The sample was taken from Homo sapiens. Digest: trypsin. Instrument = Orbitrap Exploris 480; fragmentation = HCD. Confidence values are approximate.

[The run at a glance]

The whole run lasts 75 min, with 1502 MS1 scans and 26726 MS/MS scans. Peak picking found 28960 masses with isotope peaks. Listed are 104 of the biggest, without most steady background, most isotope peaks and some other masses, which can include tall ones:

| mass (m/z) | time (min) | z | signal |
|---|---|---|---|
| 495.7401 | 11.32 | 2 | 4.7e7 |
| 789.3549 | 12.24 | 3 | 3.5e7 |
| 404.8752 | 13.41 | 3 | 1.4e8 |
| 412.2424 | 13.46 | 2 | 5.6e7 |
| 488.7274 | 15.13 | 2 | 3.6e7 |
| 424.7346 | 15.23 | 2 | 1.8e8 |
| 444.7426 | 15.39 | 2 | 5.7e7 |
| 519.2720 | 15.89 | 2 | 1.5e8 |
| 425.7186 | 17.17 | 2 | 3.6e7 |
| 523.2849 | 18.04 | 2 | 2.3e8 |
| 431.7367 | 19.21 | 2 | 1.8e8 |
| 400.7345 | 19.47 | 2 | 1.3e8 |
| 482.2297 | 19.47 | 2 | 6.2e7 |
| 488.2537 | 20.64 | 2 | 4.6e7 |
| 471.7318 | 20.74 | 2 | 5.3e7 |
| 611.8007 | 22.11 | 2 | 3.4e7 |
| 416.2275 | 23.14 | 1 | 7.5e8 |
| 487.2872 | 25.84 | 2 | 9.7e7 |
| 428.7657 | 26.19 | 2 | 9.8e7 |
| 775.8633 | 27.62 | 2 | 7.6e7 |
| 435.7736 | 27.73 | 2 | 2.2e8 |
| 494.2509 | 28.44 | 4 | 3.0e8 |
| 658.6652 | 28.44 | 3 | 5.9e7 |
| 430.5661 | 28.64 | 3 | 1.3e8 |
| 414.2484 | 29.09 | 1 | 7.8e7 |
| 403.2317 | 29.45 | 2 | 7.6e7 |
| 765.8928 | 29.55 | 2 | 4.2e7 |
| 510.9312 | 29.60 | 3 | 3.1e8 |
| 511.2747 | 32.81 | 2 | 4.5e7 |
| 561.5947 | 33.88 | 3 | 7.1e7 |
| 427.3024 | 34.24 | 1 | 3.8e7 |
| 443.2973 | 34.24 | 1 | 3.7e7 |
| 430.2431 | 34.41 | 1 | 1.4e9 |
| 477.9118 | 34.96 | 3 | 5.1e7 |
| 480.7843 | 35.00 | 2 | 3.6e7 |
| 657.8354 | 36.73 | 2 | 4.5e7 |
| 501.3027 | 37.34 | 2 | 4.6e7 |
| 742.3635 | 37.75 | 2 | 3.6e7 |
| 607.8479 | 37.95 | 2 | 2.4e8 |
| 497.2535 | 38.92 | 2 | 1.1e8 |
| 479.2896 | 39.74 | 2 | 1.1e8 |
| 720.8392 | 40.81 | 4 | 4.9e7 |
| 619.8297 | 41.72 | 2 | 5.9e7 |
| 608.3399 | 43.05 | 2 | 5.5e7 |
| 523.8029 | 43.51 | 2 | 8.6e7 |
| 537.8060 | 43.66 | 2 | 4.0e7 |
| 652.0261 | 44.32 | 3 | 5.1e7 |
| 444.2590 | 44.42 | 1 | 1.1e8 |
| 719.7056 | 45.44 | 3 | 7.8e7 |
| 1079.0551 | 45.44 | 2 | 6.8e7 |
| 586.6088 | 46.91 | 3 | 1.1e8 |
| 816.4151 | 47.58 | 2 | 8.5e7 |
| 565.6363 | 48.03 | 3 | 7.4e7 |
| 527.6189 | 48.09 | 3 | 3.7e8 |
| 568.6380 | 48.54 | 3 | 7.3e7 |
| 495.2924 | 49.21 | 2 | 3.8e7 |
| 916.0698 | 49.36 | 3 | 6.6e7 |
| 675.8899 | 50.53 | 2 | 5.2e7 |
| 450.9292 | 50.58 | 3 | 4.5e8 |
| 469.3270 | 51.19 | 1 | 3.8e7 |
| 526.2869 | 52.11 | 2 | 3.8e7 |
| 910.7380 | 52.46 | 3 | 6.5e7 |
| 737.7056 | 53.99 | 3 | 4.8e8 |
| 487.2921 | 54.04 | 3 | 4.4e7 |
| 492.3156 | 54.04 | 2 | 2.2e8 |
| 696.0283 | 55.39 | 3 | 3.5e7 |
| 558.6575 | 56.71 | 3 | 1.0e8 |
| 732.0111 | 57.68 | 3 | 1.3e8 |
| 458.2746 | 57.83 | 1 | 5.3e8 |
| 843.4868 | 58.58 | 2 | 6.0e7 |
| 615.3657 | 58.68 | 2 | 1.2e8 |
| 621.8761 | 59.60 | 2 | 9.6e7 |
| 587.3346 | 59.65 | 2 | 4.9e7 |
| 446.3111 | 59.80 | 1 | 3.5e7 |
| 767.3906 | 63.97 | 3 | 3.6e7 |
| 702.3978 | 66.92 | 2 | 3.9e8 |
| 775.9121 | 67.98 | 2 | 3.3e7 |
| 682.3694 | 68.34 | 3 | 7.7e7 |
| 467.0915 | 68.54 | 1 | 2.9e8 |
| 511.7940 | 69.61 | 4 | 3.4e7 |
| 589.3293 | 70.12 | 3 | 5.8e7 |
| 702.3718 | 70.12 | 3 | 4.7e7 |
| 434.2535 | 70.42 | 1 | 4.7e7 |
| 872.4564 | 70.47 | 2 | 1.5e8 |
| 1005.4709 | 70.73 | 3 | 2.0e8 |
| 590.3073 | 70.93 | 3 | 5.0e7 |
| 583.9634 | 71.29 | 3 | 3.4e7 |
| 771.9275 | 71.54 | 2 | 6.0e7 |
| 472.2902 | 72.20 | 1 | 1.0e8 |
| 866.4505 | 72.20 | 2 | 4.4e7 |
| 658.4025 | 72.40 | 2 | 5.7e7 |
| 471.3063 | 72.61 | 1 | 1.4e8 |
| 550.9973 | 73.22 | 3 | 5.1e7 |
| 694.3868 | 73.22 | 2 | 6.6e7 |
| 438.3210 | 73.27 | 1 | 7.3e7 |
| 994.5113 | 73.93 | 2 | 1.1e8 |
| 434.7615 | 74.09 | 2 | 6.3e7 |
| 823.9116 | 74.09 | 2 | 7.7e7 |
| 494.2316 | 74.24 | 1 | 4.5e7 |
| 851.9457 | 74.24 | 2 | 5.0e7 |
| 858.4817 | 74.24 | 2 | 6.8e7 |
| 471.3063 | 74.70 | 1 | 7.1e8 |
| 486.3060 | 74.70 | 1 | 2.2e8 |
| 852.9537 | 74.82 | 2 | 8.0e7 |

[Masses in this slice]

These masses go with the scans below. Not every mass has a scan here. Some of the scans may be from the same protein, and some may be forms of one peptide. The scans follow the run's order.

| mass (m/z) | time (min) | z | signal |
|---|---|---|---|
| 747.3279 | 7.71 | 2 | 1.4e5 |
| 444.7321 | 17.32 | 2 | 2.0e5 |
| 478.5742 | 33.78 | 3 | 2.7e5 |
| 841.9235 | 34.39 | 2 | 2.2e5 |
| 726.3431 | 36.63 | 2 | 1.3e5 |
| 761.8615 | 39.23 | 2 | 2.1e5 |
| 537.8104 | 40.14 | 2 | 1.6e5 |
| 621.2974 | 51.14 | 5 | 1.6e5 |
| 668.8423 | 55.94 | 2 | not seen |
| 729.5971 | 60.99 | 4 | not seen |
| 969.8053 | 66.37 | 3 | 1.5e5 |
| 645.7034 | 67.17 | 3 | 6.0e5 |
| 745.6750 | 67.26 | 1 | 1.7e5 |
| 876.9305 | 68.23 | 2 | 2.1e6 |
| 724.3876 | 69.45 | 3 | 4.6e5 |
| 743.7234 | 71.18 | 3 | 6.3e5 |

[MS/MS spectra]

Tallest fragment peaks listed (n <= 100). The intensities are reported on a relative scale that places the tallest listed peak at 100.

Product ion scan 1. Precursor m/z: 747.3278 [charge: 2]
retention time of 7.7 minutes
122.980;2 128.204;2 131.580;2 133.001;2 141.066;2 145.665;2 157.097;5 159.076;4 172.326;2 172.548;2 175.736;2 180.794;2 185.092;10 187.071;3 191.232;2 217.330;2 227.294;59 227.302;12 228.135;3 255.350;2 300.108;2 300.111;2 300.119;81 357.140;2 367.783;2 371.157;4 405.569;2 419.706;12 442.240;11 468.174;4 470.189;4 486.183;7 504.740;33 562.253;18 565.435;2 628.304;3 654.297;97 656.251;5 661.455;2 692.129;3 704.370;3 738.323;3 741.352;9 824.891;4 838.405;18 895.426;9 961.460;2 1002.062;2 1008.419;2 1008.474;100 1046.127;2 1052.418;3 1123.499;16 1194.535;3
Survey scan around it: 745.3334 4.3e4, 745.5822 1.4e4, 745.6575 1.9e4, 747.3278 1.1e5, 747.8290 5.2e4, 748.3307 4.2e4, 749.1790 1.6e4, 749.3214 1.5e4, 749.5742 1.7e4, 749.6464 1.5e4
Peptide call: GEP(+15.99)ADP(+15.99)GPP(+15.99)GEP(+15.99)GPR (prob. 0.70); or something unlisted (prob. 0.30)
Source protein: Collagen alpha-2(VI) chain (COL6A2, P12110), if the peptide is right
Fragment ions:
m/z 442.240: y_4
m/z 628.304: y_6
m/z 741.352: y_7
m/z 838.405: y_8
m/z 419.706: y_8++
m/z 895.426: y_9
m/z 1008.474: y_10
m/z 504.740: y_10++
m/z 1123.499: y_11
m/z 562.253: y_11++
m/z 1194.535: y_12
m/z 654.297: y_13++
m/z 187.071: b_2
m/z 300.119: b_3
m/z 371.157: b_4
m/z 486.183: b_5
m/z 656.251: b_7
m/z 1052.418: b_11
m/z 468.174: b_5-H2O
m/z 159.076: a_2
m/z 738.323: p-H2O++
m/z 157.097: int P(+15.99)A-CO
m/z 185.092: int P(+15.99)A
m/z 357.140: int ADP(+15.99)G
m/z 470.189: int P(+15.99)ADP(+15.99)G

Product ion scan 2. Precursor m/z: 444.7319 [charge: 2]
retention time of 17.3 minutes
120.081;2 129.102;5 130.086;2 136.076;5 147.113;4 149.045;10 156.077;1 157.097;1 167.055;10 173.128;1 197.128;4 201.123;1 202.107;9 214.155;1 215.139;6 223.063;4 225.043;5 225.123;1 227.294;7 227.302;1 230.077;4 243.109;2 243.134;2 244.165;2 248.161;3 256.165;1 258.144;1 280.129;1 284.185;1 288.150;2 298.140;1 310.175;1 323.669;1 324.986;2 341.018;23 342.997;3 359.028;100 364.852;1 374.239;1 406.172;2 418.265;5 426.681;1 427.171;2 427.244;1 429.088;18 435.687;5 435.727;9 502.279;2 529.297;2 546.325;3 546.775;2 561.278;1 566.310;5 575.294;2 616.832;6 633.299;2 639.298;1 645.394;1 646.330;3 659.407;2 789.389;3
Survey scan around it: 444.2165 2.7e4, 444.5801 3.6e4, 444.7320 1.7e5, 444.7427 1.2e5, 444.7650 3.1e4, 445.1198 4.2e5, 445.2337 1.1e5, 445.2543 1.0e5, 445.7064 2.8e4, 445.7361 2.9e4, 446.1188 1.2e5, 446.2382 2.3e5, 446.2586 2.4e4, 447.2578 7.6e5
Peptide call: VGVVQYSH (prob. 0.75); or something unlisted (prob. 0.25)
Source protein: Collagen alpha-2(VI) chain (COL6A2, P12110), if the peptide is right
Fragment ions:
m/z 156.077: y_1
m/z 243.109: y_2
m/z 406.172: y_3
m/z 633.299: y_5
m/z 789.389: y_7
m/z 157.097: b_2
m/z 256.165: b_3
m/z 129.102: a_2
m/z 435.727: p-H2O++
m/z 136.076: Y immonium

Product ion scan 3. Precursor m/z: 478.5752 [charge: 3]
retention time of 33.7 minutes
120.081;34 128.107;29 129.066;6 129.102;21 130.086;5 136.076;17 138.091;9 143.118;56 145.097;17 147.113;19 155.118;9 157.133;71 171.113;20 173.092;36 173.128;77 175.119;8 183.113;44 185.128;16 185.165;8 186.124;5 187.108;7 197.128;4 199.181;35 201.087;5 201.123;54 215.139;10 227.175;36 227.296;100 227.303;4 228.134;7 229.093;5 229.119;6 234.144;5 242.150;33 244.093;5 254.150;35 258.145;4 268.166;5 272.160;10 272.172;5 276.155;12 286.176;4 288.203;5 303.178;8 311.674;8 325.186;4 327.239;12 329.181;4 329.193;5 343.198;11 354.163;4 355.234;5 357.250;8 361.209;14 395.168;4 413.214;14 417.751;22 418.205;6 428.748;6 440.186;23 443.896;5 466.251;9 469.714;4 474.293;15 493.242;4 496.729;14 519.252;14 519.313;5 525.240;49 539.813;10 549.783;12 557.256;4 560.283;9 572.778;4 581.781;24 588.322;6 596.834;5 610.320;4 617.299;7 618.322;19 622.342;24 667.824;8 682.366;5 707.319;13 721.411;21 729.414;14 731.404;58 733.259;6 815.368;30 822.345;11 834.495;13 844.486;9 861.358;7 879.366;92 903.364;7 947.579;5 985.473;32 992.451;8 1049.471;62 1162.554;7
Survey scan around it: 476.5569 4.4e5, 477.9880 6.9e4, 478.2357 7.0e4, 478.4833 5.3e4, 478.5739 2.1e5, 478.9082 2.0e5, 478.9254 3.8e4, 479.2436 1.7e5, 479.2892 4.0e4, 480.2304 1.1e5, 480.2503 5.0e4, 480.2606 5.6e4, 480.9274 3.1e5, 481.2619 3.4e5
Peptide call: VTAIGIGDM(+15.99)FHEK (prob. 0.99)
Source protein: Collagen alpha-2(VI) chain (COL6A2, P12110)
Fragment ions:
m/z 147.113: y_1
m/z 276.155: y_2
m/z 413.214: y_3
m/z 560.283: y_4
m/z 707.319: y_5
m/z 354.163: y_5++
m/z 822.345: y_6
m/z 879.366: y_7
m/z 440.186: y_7++
m/z 992.451: y_8
m/z 496.729: y_8++
m/z 1049.471: y_9
m/z 525.240: y_9++
m/z 1162.554: y_10
m/z 581.781: y_10++
m/z 617.299: y_11++
m/z 667.824: y_12++
m/z 201.123: b_2
m/z 272.160: b_3
m/z 129.102: y_1-H2O
m/z 130.086: y_1-NH3
m/z 258.145: y_2-H2O
m/z 815.368: y_7-CH4SO
m/z 861.358: y_7-H2O
m/z 985.473: y_9-CH4SO
m/z 493.242: y_9-CH4SO++
m/z 549.783: y_10-CH4SO++
m/z 572.778: y_10-H2O++
m/z 183.113: b_2-H2O
m/z 254.150: b_3-H2O
m/z 173.128: a_2
m/z 228.134: int GIG
m/z 242.150: int AIG
m/z 268.166: int TAI-H2O
m/z 286.176: int TAI
m/z 343.198: int TAIG
m/z 355.234: int AIGI
m/z 120.081: F immonium

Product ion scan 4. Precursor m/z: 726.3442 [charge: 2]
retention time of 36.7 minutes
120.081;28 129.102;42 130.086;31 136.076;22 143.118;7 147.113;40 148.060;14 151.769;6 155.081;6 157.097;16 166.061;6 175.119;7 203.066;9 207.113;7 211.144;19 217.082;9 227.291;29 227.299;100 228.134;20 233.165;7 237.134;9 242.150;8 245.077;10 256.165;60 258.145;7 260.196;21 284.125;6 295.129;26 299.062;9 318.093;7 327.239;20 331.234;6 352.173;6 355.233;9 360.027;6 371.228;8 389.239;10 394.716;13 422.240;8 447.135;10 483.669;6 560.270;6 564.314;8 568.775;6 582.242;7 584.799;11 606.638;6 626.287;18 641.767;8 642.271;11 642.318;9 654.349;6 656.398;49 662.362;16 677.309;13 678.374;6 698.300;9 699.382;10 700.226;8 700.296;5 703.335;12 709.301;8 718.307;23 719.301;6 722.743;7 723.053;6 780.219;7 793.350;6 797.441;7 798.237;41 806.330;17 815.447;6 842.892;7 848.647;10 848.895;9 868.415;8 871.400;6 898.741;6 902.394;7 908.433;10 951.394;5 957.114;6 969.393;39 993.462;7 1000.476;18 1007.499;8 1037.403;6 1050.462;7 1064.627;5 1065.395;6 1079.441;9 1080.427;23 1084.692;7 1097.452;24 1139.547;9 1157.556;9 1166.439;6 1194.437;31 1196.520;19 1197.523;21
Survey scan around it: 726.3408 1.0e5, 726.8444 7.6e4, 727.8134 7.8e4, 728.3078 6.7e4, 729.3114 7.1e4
Peptide call: VGVVQYSHEGTFE (prob. 0.99)
Source protein: Collagen alpha-2(VI) chain (COL6A2, P12110)
Fragment ions:
m/z 148.060: y_1
m/z 295.129: y_2
m/z 582.242: y_5
m/z 719.301: y_6
m/z 806.330: y_7
m/z 969.393: y_8
m/z 1097.452: y_9
m/z 1196.520: y_10
m/z 157.097: b_2
m/z 256.165: b_3
m/z 355.233: b_4
m/z 1157.556: b_11
m/z 1079.441: y_9-H2O
m/z 1080.427: y_9-NH3
m/z 1139.547: b_11-H2O
m/z 129.102: a_2
m/z 327.239: a_4
m/z 120.081: F immonium
m/z 136.076: Y immonium
m/z 1197.523: y_10 isotope

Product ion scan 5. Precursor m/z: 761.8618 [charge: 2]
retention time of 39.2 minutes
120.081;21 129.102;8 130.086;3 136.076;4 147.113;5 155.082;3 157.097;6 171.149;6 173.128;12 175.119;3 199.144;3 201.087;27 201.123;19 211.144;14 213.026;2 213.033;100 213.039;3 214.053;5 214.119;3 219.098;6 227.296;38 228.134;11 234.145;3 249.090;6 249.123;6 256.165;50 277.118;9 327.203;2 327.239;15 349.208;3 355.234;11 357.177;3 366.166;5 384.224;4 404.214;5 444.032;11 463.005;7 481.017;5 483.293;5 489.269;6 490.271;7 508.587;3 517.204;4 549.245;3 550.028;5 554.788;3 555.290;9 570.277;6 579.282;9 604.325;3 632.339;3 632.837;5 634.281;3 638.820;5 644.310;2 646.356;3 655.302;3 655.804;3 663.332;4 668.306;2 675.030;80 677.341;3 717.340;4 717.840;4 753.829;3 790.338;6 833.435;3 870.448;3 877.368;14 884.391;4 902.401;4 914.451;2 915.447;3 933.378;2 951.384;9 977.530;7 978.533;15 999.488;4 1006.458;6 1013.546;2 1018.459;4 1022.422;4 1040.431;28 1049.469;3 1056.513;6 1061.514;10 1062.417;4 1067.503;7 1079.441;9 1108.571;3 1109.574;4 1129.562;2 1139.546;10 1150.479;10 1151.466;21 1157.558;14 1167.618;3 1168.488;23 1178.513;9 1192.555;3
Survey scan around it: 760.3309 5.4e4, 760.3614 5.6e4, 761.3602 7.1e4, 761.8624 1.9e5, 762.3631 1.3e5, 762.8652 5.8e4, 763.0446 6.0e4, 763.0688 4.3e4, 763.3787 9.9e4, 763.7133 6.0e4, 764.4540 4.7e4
Relative to scan 4, this peptide measures about 71.04 Da heavier. The peaks in common include that scan's b_2, b_3, b_4 and b_11. Moved by the same mass: that scan's y_1 to 219.098 (y_2 here), y_2 to 366.166 (y_3 here), y_6 to 790.338 (y_7 here), y_7 to 877.368 (y_8 here), y_8 to 1040.431 (y_9 here).
Peptide call: VGVVQYSHEGTFEA (prob. 0.99)
Source protein: Collagen alpha-2(VI) chain (COL6A2, P12110)
Fragment ions:
m/z 219.098: y_2
m/z 366.166: y_3
m/z 790.338: y_7
m/z 877.368: y_8
m/z 1040.431: y_9
m/z 1168.488: y_10
m/z 634.281: y_11++
m/z 157.097: b_2
m/z 256.165: b_3
m/z 355.234: b_4
m/z 483.293: b_5
m/z 646.356: b_6
m/z 870.448: b_8
m/z 999.488: b_9
m/z 1056.513: b_10
m/z 1157.558: b_11
m/z 579.282: b_11++
m/z 717.340: b_13++
m/z 201.087: y_2-H2O
m/z 1022.422: y_9-H2O
m/z 1150.479: y_10-H2O
m/z 1151.466: y_10-NH3
m/z 1139.546: b_11-H2O
m/z 570.277: b_11-H2O++
m/z 644.310: b_12-NH3++
m/z 129.102: a_2
m/z 327.239: a_4
m/z 1129.562: a_11
m/z 327.203: int VVQ
m/z 384.224: int GVVQ
m/z 517.204: int YSHE
m/z 120.081: F immonium
m/z 136.076: Y immonium
m/z 717.840: b_13++ isotope

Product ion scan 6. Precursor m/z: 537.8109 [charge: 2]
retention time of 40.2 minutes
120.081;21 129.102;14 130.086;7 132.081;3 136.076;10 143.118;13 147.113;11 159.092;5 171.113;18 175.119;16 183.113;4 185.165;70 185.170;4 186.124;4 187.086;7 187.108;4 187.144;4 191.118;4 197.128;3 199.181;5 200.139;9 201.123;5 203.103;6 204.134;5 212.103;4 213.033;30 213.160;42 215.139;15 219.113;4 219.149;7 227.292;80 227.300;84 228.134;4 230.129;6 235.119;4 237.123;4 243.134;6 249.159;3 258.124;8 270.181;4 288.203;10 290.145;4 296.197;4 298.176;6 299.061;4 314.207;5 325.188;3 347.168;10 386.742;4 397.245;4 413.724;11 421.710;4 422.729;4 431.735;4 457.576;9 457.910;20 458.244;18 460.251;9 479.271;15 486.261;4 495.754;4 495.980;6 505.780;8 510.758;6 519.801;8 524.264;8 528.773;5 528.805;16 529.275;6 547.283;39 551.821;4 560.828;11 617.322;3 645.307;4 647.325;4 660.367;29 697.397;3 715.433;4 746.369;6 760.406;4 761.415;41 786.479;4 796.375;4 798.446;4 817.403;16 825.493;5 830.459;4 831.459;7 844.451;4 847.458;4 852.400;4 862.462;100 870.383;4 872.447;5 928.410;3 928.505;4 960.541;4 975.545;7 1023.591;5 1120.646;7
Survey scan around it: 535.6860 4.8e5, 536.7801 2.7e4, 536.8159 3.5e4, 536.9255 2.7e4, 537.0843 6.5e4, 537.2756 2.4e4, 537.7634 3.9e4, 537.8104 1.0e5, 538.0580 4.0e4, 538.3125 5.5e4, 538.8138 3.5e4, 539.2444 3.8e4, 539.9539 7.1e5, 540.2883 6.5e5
Peptide call: VLTTLSLGDR (prob. 0.99)
Source protein: Collagen alpha-2(VI) chain (COL6A2, P12110)
Fragment ions:
m/z 175.119: y_1
m/z 290.145: y_2
m/z 347.168: y_3
m/z 460.251: y_4
m/z 547.283: y_5
m/z 660.367: y_6
m/z 761.415: y_7
m/z 862.462: y_8
m/z 431.735: y_8++
m/z 975.545: y_9
m/z 213.160: b_2
m/z 314.207: b_3
m/z 529.275: y_5-H2O
m/z 844.451: y_8-H2O
m/z 422.729: y_8-H2O++
m/z 479.271: y_9-H2O++
m/z 296.197: b_3-H2O
m/z 397.245: b_4-H2O
m/z 185.165: a_2
m/z 528.805: p-H2O++

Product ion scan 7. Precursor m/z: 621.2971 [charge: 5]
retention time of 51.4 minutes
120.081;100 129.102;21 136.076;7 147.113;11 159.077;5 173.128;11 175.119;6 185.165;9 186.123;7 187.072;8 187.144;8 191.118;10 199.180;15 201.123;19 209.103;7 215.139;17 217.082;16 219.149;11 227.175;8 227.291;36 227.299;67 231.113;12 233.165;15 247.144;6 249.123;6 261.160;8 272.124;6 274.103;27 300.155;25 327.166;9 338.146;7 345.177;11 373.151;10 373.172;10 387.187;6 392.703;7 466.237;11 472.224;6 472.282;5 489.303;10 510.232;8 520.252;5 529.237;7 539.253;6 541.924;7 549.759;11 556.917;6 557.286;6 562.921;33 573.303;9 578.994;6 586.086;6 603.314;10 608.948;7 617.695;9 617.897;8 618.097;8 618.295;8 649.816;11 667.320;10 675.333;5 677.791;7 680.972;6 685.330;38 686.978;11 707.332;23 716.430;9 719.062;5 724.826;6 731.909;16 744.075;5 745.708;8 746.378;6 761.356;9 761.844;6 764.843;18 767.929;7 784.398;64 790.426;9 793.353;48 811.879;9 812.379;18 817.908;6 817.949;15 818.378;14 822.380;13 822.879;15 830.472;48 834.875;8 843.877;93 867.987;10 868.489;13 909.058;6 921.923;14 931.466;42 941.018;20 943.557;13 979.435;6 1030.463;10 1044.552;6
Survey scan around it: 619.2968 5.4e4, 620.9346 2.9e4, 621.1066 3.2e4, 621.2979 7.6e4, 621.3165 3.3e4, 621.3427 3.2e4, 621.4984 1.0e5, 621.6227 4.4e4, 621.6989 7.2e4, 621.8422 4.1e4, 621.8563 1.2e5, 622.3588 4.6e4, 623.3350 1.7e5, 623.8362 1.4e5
Peptide call: HAELSFVFLTDGVTGN(+0.98)DSLHESAHSM(+15.99)RK (prob. 0.95)
Source protein: Collagen alpha-2(VI) chain (COL6A2, P12110)
Fragment ions:
m/z 147.113: y_1
m/z 549.759: y_9++
m/z 649.816: y_11++
m/z 707.332: y_12++
m/z 764.843: y_13++
m/z 510.232: y_13+++
m/z 793.353: y_14++
m/z 529.237: y_14+++
m/z 843.877: y_15++
m/z 562.921: y_15+++
m/z 921.923: y_17++
m/z 979.435: y_18++
m/z 686.978: y_19+++
m/z 209.103: b_2
m/z 338.146: b_3
m/z 685.330: b_6
m/z 784.398: b_7
m/z 392.703: b_7++
m/z 931.466: b_8
m/z 466.237: b_8++
m/z 1044.552: b_9
m/z 573.303: b_10++
m/z 129.102: y_1-H2O
m/z 472.224: y_8-H2O++
m/z 675.333: y_12-CH4SO++
m/z 761.356: y_14-CH4SO++
m/z 811.879: y_15-CH4SO++
m/z 834.875: y_15-H2O++
m/z 520.252: b_5-H2O
m/z 667.320: b_6-H2O
m/z 617.695: p-H2O^5
m/z 617.897: p-NH3^5
m/z 159.077: int TG
m/z 173.128: int LS-CO
m/z 187.144: int LT-CO
m/z 201.123: int LS
m/z 215.139: int LT
m/z 217.082: int TD
m/z 219.149: int FV-CO
m/z 233.165: int FL-CO
m/z 247.144: int FV
m/z 261.160: int FL
m/z 272.124: int DGV
m/z 274.103: int TDG
m/z 373.172: int TDGV
m/z 387.187: int LTDG
m/z 120.081: F immonium
m/z 618.097: p-NH3^5 isotope
m/z 618.295: p-NH3^5 2nd isotope

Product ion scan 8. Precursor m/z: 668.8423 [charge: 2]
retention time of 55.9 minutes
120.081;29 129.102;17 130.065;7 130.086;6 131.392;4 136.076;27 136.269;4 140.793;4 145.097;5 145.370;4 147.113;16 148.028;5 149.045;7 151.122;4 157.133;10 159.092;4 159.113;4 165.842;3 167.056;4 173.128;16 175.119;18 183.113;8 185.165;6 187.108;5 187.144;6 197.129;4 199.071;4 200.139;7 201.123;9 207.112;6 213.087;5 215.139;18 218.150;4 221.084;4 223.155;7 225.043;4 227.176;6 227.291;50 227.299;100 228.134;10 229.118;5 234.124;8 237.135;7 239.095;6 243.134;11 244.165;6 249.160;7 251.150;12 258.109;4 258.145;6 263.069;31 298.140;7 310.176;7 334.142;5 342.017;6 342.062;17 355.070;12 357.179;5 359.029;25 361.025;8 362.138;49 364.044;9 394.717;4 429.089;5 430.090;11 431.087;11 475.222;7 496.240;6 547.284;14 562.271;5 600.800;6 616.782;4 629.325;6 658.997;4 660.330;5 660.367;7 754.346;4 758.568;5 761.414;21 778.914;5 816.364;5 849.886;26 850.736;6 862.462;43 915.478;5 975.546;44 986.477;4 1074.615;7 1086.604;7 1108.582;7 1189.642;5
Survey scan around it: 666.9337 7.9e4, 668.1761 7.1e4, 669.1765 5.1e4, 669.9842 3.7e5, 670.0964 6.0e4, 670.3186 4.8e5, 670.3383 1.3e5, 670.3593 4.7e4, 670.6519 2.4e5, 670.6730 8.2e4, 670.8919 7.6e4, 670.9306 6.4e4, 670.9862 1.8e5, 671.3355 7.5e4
Relative to scan 6, the neutral mass is about 262.06 Da heavier. The peaks in common include scan 6's y_1, y_5, y_6, y_7, y_8 and y_9. Moved by the same mass: scan 6's b_2 to 475.222 (b_4 here).
Peptide call: M(+15.99)DVLTTLSLGDR (prob. 0.99)
Source protein: Collagen alpha-2(VI) chain (COL6A2, P12110)
Fragment ions:
m/z 175.119: y_1
m/z 547.284: y_5
m/z 660.367: y_6
m/z 761.414: y_7
m/z 862.462: y_8
m/z 975.546: y_9
m/z 1074.615: y_10
m/z 1189.642: y_11
m/z 263.069: b_2
m/z 362.138: b_3
m/z 475.222: b_4
m/z 199.071: b_2-CH4SO
m/z 298.140: b_3-CH4SO
m/z 334.142: a_3
m/z 660.330: p-NH3++
m/z 258.145: int SLG

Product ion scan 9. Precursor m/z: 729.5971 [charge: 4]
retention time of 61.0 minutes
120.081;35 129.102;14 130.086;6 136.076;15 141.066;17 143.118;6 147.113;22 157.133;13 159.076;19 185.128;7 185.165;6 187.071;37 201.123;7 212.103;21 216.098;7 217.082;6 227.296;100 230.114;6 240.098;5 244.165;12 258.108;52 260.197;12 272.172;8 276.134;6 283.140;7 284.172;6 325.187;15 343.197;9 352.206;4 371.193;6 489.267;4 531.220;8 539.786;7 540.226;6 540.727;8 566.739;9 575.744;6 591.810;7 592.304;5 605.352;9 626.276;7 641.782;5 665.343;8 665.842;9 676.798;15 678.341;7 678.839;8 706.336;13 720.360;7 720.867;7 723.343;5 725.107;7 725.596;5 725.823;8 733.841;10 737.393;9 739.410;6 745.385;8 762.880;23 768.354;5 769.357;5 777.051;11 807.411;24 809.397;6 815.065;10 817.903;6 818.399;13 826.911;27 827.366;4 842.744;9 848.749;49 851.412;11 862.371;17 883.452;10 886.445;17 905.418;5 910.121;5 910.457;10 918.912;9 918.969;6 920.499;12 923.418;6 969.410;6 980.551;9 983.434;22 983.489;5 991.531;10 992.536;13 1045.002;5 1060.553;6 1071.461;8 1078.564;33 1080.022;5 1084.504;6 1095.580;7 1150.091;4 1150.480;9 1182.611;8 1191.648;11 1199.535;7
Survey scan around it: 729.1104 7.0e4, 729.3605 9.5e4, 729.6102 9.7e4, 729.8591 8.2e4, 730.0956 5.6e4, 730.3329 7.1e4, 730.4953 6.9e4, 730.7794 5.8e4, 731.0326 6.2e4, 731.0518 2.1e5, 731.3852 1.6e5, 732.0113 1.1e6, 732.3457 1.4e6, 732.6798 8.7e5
Peptide call: QYSHEGTFEAIQLDDERIDSLSSFK (prob. 0.90)
Source protein: Collagen alpha-2(VI) chain (COL6A2, P12110)
Fragment ions:
m/z 147.113: y_1
m/z 706.336: y_12++
m/z 762.880: y_13++
m/z 826.911: y_14++
m/z 883.452: y_15++
m/z 918.969: y_16++
m/z 983.489: y_17++
m/z 540.226: b_9++
m/z 1150.480: b_10
m/z 575.744: b_10++
m/z 129.102: y_1-H2O
m/z 130.086: y_1-NH3
m/z 817.903: y_14-H2O++
m/z 818.399: y_14-NH3++
m/z 910.457: y_16-NH3++
m/z 531.220: b_9-H2O++
m/z 566.739: b_10-H2O++
m/z 120.081: F immonium
m/z 136.076: Y immonium

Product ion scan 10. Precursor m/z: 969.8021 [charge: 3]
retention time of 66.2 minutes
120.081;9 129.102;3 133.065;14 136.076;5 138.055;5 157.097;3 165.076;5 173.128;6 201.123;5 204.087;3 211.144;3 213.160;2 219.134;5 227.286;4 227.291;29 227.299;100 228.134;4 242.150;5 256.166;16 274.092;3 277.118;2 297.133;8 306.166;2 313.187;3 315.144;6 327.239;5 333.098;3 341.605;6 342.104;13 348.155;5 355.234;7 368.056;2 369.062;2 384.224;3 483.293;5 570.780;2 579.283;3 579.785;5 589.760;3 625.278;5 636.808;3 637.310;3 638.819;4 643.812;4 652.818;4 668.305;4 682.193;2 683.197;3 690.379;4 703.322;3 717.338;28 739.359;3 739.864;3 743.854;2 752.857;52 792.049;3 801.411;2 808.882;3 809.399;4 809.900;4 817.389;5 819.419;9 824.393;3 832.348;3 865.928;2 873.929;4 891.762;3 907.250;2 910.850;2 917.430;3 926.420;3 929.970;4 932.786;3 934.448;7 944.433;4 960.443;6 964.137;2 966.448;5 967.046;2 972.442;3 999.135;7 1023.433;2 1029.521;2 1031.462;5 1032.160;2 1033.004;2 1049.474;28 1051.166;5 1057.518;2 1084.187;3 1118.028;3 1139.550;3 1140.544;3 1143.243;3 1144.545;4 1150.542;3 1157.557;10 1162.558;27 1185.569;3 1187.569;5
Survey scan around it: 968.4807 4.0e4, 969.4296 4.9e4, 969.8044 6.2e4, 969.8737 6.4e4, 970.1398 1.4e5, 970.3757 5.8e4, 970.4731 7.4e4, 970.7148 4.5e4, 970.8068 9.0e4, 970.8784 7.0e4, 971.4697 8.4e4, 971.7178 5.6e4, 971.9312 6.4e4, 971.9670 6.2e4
Against scan 5, the neutral mass is about 1384.68 Da heavier. Recurring here: that scan's b_2, b_3, b_4, b_5, b_11, b_11++ and b_13++.
Peptide call: VGVVQYSHEGTFEAIQLDDERIDSLS (prob. 0.99)
Source protein: Collagen alpha-2(VI) chain (COL6A2, P12110)
Fragment ions:
m/z 219.134: y_2
m/z 306.166: y_3
m/z 690.379: y_6
m/z 819.419: y_7
m/z 934.448: y_8
m/z 1049.474: y_9
m/z 1162.558: y_10
m/z 157.097: b_2
m/z 256.166: b_3
m/z 355.234: b_4
m/z 483.293: b_5
m/z 1157.557: b_11
m/z 579.283: b_11++
m/z 652.818: b_12++
m/z 717.338: b_13++
m/z 752.857: b_14++
m/z 809.399: b_15++
m/z 929.970: b_17++
m/z 1187.569: b_21++
m/z 201.123: y_2-H2O
m/z 801.411: y_7-H2O
m/z 1031.462: y_9-H2O
m/z 1144.545: y_10-H2O
m/z 636.808: y_11-H2O++
m/z 1139.550: b_11-H2O
m/z 643.812: b_12-H2O++
m/z 743.854: b_14-H2O++
m/z 129.102: a_2
m/z 327.239: a_4
m/z 964.137: p-NH3+++
m/z 228.134: int VQ
m/z 242.150: int IQ
m/z 277.118: int FE
m/z 313.187: int AIQ
m/z 348.155: int FEA
m/z 384.224: int GVVQ
m/z 120.081: F immonium
m/z 136.076: Y immonium
m/z 637.310: y_11-H2O++ isotope
m/z 809.900: b_15++ isotope
m/z 1140.544: b_11-H2O isotope

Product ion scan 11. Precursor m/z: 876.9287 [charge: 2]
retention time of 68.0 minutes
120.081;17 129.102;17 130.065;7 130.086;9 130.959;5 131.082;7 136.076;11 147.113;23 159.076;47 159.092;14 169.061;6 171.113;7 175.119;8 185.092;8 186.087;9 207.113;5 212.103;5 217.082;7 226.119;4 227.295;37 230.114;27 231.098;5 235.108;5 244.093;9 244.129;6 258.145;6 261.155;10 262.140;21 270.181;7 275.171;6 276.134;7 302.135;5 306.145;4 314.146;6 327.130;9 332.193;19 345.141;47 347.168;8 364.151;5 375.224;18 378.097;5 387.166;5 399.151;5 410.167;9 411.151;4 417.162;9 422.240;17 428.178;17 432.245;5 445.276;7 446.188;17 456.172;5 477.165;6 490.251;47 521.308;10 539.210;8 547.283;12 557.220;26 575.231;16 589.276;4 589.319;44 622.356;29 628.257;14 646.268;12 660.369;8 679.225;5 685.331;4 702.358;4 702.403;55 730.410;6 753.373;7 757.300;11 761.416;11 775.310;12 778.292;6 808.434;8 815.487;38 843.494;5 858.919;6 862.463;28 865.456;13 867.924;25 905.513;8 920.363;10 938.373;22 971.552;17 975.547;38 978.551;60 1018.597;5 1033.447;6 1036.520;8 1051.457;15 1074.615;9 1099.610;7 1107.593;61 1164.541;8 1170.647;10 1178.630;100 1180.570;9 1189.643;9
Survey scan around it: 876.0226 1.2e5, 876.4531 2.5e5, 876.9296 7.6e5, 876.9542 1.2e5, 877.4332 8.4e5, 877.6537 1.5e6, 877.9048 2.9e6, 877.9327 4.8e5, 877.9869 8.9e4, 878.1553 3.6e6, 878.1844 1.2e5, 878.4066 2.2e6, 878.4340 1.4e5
Relative to scan 8, this peptide measures about 416.17 Da heavier. The peaks in common include scan 8's y_1, y_5, y_6, y_7, y_8, y_9, y_10 and y_11.
Peptide call: SDVDM(+15.99)DVLTTLSLGDR (prob. 0.90)
Source protein: Collagen alpha-2(VI) chain (COL6A2, P12110)
Fragment ions:
m/z 175.119: y_1
m/z 347.168: y_3
m/z 547.283: y_5
m/z 660.369: y_6
m/z 761.416: y_7
m/z 862.463: y_8
m/z 975.547: y_9
m/z 1074.615: y_10
m/z 1189.643: y_11
m/z 302.135: b_3
m/z 417.162: b_4
m/z 679.225: b_6
m/z 778.292: b_7
m/z 399.151: b_4-H2O

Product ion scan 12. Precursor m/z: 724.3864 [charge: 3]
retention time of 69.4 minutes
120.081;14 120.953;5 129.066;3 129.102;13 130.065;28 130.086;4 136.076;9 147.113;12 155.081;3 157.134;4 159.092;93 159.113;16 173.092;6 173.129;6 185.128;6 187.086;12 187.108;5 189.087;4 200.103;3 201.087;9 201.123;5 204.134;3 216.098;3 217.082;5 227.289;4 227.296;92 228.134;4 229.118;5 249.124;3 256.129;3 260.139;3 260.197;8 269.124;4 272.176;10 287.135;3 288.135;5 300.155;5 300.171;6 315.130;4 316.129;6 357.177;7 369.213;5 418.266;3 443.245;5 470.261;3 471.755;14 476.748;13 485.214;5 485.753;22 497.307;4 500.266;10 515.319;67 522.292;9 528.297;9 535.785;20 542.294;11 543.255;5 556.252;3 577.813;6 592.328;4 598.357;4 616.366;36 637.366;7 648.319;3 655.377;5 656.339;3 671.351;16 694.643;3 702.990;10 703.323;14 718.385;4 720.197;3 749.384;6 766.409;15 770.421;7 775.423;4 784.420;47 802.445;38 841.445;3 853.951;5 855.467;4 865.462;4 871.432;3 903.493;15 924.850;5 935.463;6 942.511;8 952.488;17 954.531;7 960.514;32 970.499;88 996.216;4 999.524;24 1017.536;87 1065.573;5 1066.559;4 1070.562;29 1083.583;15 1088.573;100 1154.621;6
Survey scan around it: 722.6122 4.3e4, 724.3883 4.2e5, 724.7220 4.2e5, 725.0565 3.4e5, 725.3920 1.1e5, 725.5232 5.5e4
Peptide call: EAVKNLEWIAGGTWTPSALK (prob. 0.99)
Source protein: Collagen alpha-2(VI) chain (COL6A2, P12110)
Fragment ions:
m/z 147.113: y_1
m/z 260.197: y_2
m/z 418.266: y_4
m/z 515.319: y_5
m/z 616.366: y_6
m/z 802.445: y_7
m/z 903.493: y_8
m/z 960.514: y_9
m/z 1017.536: y_10
m/z 1088.573: y_11
m/z 201.087: b_2
m/z 300.155: b_3
m/z 542.294: b_5
m/z 655.377: b_6
m/z 784.420: b_7
m/z 970.499: b_8
m/z 485.753: b_8++
m/z 1083.583: b_9
m/z 1154.621: b_10
m/z 577.813: b_10++
m/z 129.102: y_1-H2O
m/z 130.086: y_1-NH3
m/z 201.123: y_4-NH3++
m/z 497.307: y_5-H2O
m/z 598.357: y_6-H2O
m/z 300.171: y_6-NH3++
m/z 443.245: y_8-H2O++
m/z 942.511: y_9-H2O
m/z 471.755: y_9-H2O++
m/z 999.524: y_10-H2O
m/z 500.266: y_10-H2O++
m/z 1070.562: y_11-H2O
m/z 535.785: y_11-H2O++
m/z 592.328: y_12-H2O++
m/z 637.366: b_6-H2O
m/z 766.409: b_7-H2O
m/z 952.488: b_8-H2O
m/z 476.748: b_8-H2O++
m/z 1065.573: b_9-H2O
m/z 1066.559: b_9-NH3
m/z 173.092: a_2
m/z 718.385: p-H2O+++
m/z 129.066: int AG
m/z 157.134: int IA-CO
m/z 185.128: int IA
m/z 216.098: int GGT
m/z 228.134: int NL
m/z 256.129: int PSA
m/z 260.139: int TW-CO
m/z 287.135: int AGGT
m/z 288.135: int TW
m/z 316.129: int EW
m/z 357.177: int NLE
m/z 369.213: int PSAL
m/z 543.255: int NLEW
m/z 159.092: W immonium

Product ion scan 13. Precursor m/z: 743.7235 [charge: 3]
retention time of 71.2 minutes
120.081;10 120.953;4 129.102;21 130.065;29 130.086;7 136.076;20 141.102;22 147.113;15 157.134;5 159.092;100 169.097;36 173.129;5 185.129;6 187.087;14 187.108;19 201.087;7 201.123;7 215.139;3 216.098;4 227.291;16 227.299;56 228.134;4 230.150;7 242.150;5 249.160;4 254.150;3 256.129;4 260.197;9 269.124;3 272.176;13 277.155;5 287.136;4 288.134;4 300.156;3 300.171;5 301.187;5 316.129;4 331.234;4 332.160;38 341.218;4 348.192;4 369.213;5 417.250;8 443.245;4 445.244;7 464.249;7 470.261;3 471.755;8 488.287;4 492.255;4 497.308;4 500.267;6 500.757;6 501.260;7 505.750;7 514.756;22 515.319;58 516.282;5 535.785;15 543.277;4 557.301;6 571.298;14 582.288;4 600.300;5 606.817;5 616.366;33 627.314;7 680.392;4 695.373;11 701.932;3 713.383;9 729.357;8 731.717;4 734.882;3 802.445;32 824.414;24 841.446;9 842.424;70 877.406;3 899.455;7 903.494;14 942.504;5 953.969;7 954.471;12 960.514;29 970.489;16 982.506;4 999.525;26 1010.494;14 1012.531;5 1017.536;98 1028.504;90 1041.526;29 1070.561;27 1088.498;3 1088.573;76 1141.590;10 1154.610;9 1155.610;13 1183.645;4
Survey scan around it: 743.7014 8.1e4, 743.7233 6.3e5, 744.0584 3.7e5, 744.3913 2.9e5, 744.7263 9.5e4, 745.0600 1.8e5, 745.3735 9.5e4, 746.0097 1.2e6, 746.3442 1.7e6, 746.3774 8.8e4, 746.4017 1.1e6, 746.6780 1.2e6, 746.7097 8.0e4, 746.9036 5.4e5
Compared with scan 12, the neutral mass is about 58.01 Da heavier. The peaks in common include that scan's y_2, y_5, y_6, y_7, y_8, y_9, y_10 and y_11. Moved by the same mass, divided by the ion's charge: scan 12's b_5 to 600.300, b_6 to 713.383, b_7 to 842.424, b_8 to 1028.504, b_8++ to 514.756.
Peptide call: EAVK(+58.01)NLEWIAGGTWTPSALK (prob. 0.75); or something unlisted (prob. 0.25)
Source protein: Collagen alpha-2(VI) chain (COL6A2, P12110), if the peptide is right
Fragment ions:
m/z 147.113: y_1
m/z 260.197: y_2
m/z 331.234: y_3
m/z 515.319: y_5
m/z 616.366: y_6
m/z 802.445: y_7
m/z 903.494: y_8
m/z 960.514: y_9
m/z 1017.536: y_10
m/z 1088.573: y_11
m/z 201.087: b_2
m/z 300.156: b_3
m/z 600.300: b_5
m/z 713.383: b_6
m/z 842.424: b_7
m/z 1028.504: b_8
m/z 514.756: b_8++
m/z 1141.590: b_9
m/z 571.298: b_9++
m/z 606.817: b_10++
m/z 129.102: y_1-H2O
m/z 130.086: y_1-NH3
m/z 201.123: y_4-NH3++
m/z 497.308: y_5-H2O
m/z 249.160: y_5-H2O++
m/z 300.171: y_6-NH3++
m/z 443.245: y_8-H2O++
m/z 942.504: y_9-H2O
m/z 471.755: y_9-H2O++
m/z 999.525: y_10-H2O
m/z 500.267: y_10-H2O++
m/z 500.757: y_10-NH3++
m/z 1070.561: y_11-H2O
m/z 535.785: y_11-H2O++
m/z 1183.645: y_12-H2O
m/z 582.288: b_5-H2O
m/z 695.373: b_6-H2O
m/z 348.192: b_6-H2O++
m/z 824.414: b_7-H2O
m/z 1010.494: b_8-H2O
m/z 505.750: b_8-H2O++
m/z 157.134: int IA-CO
m/z 185.129: int IA
m/z 216.098: int GGT
m/z 228.134: int NL
m/z 242.150: int IAG
m/z 256.129: int PSA
m/z 287.136: int AGGT
m/z 288.134: int TW
m/z 316.129: int EW
m/z 369.213: int PSAL
m/z 543.277: int K(+58.01)NLE
m/z 159.092: W immonium
m/z 501.260: y_10-NH3++ isotope

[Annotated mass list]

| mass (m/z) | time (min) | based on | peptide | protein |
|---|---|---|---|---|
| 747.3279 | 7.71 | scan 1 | GEP(+15.99)ADP(+15.99)GPP(+15.99)GEP(+15.99)GPR (uncertain) | COL6A2, if the peptide is right |
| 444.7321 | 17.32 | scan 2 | VGVVQYSH (uncertain) | COL6A2, if the peptide is right |
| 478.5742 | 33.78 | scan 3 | VTAIGIGDM(+15.99)FHEK | COL6A2 |
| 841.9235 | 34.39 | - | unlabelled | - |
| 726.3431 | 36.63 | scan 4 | VGVVQYSHEGTFE | COL6A2 |
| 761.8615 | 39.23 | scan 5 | VGVVQYSHEGTFEA | COL6A2 |
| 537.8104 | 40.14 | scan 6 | VLTTLSLGDR | COL6A2 |
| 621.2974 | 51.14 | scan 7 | HAELSFVFLTDGVTGN(+0.98)DSLHESAHSM(+15.99)RK | COL6A2 |
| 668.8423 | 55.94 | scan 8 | M(+15.99)DVLTTLSLGDR | COL6A2 |
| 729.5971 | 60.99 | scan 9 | QYSHEGTFEAIQLDDERIDSLSSFK | COL6A2 |
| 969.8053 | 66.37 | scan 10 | VGVVQYSHEGTFEAIQLDDERIDSLS | COL6A2 |
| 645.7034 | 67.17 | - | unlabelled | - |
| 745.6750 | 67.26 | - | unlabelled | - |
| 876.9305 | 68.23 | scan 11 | SDVDM(+15.99)DVLTTLSLGDR | COL6A2 |
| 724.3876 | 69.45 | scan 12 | EAVKNLEWIAGGTWTPSALK | COL6A2 |
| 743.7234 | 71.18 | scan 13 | EAVK(+58.01)NLEWIAGGTWTPSALK (uncertain) | COL6A2, if the peptide is right |

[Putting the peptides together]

- Scans 3, 4, 5, 6, 7, 8, 9, 10, 11 and 12: 10 peptides of Collagen alpha-2(VI) chain (COL6A2, P12110). These scans cover residues 660-708, 754-766, 939-966 and 978-993 of its 1019 residues. Scans 1, 2 and 13 may belong here too.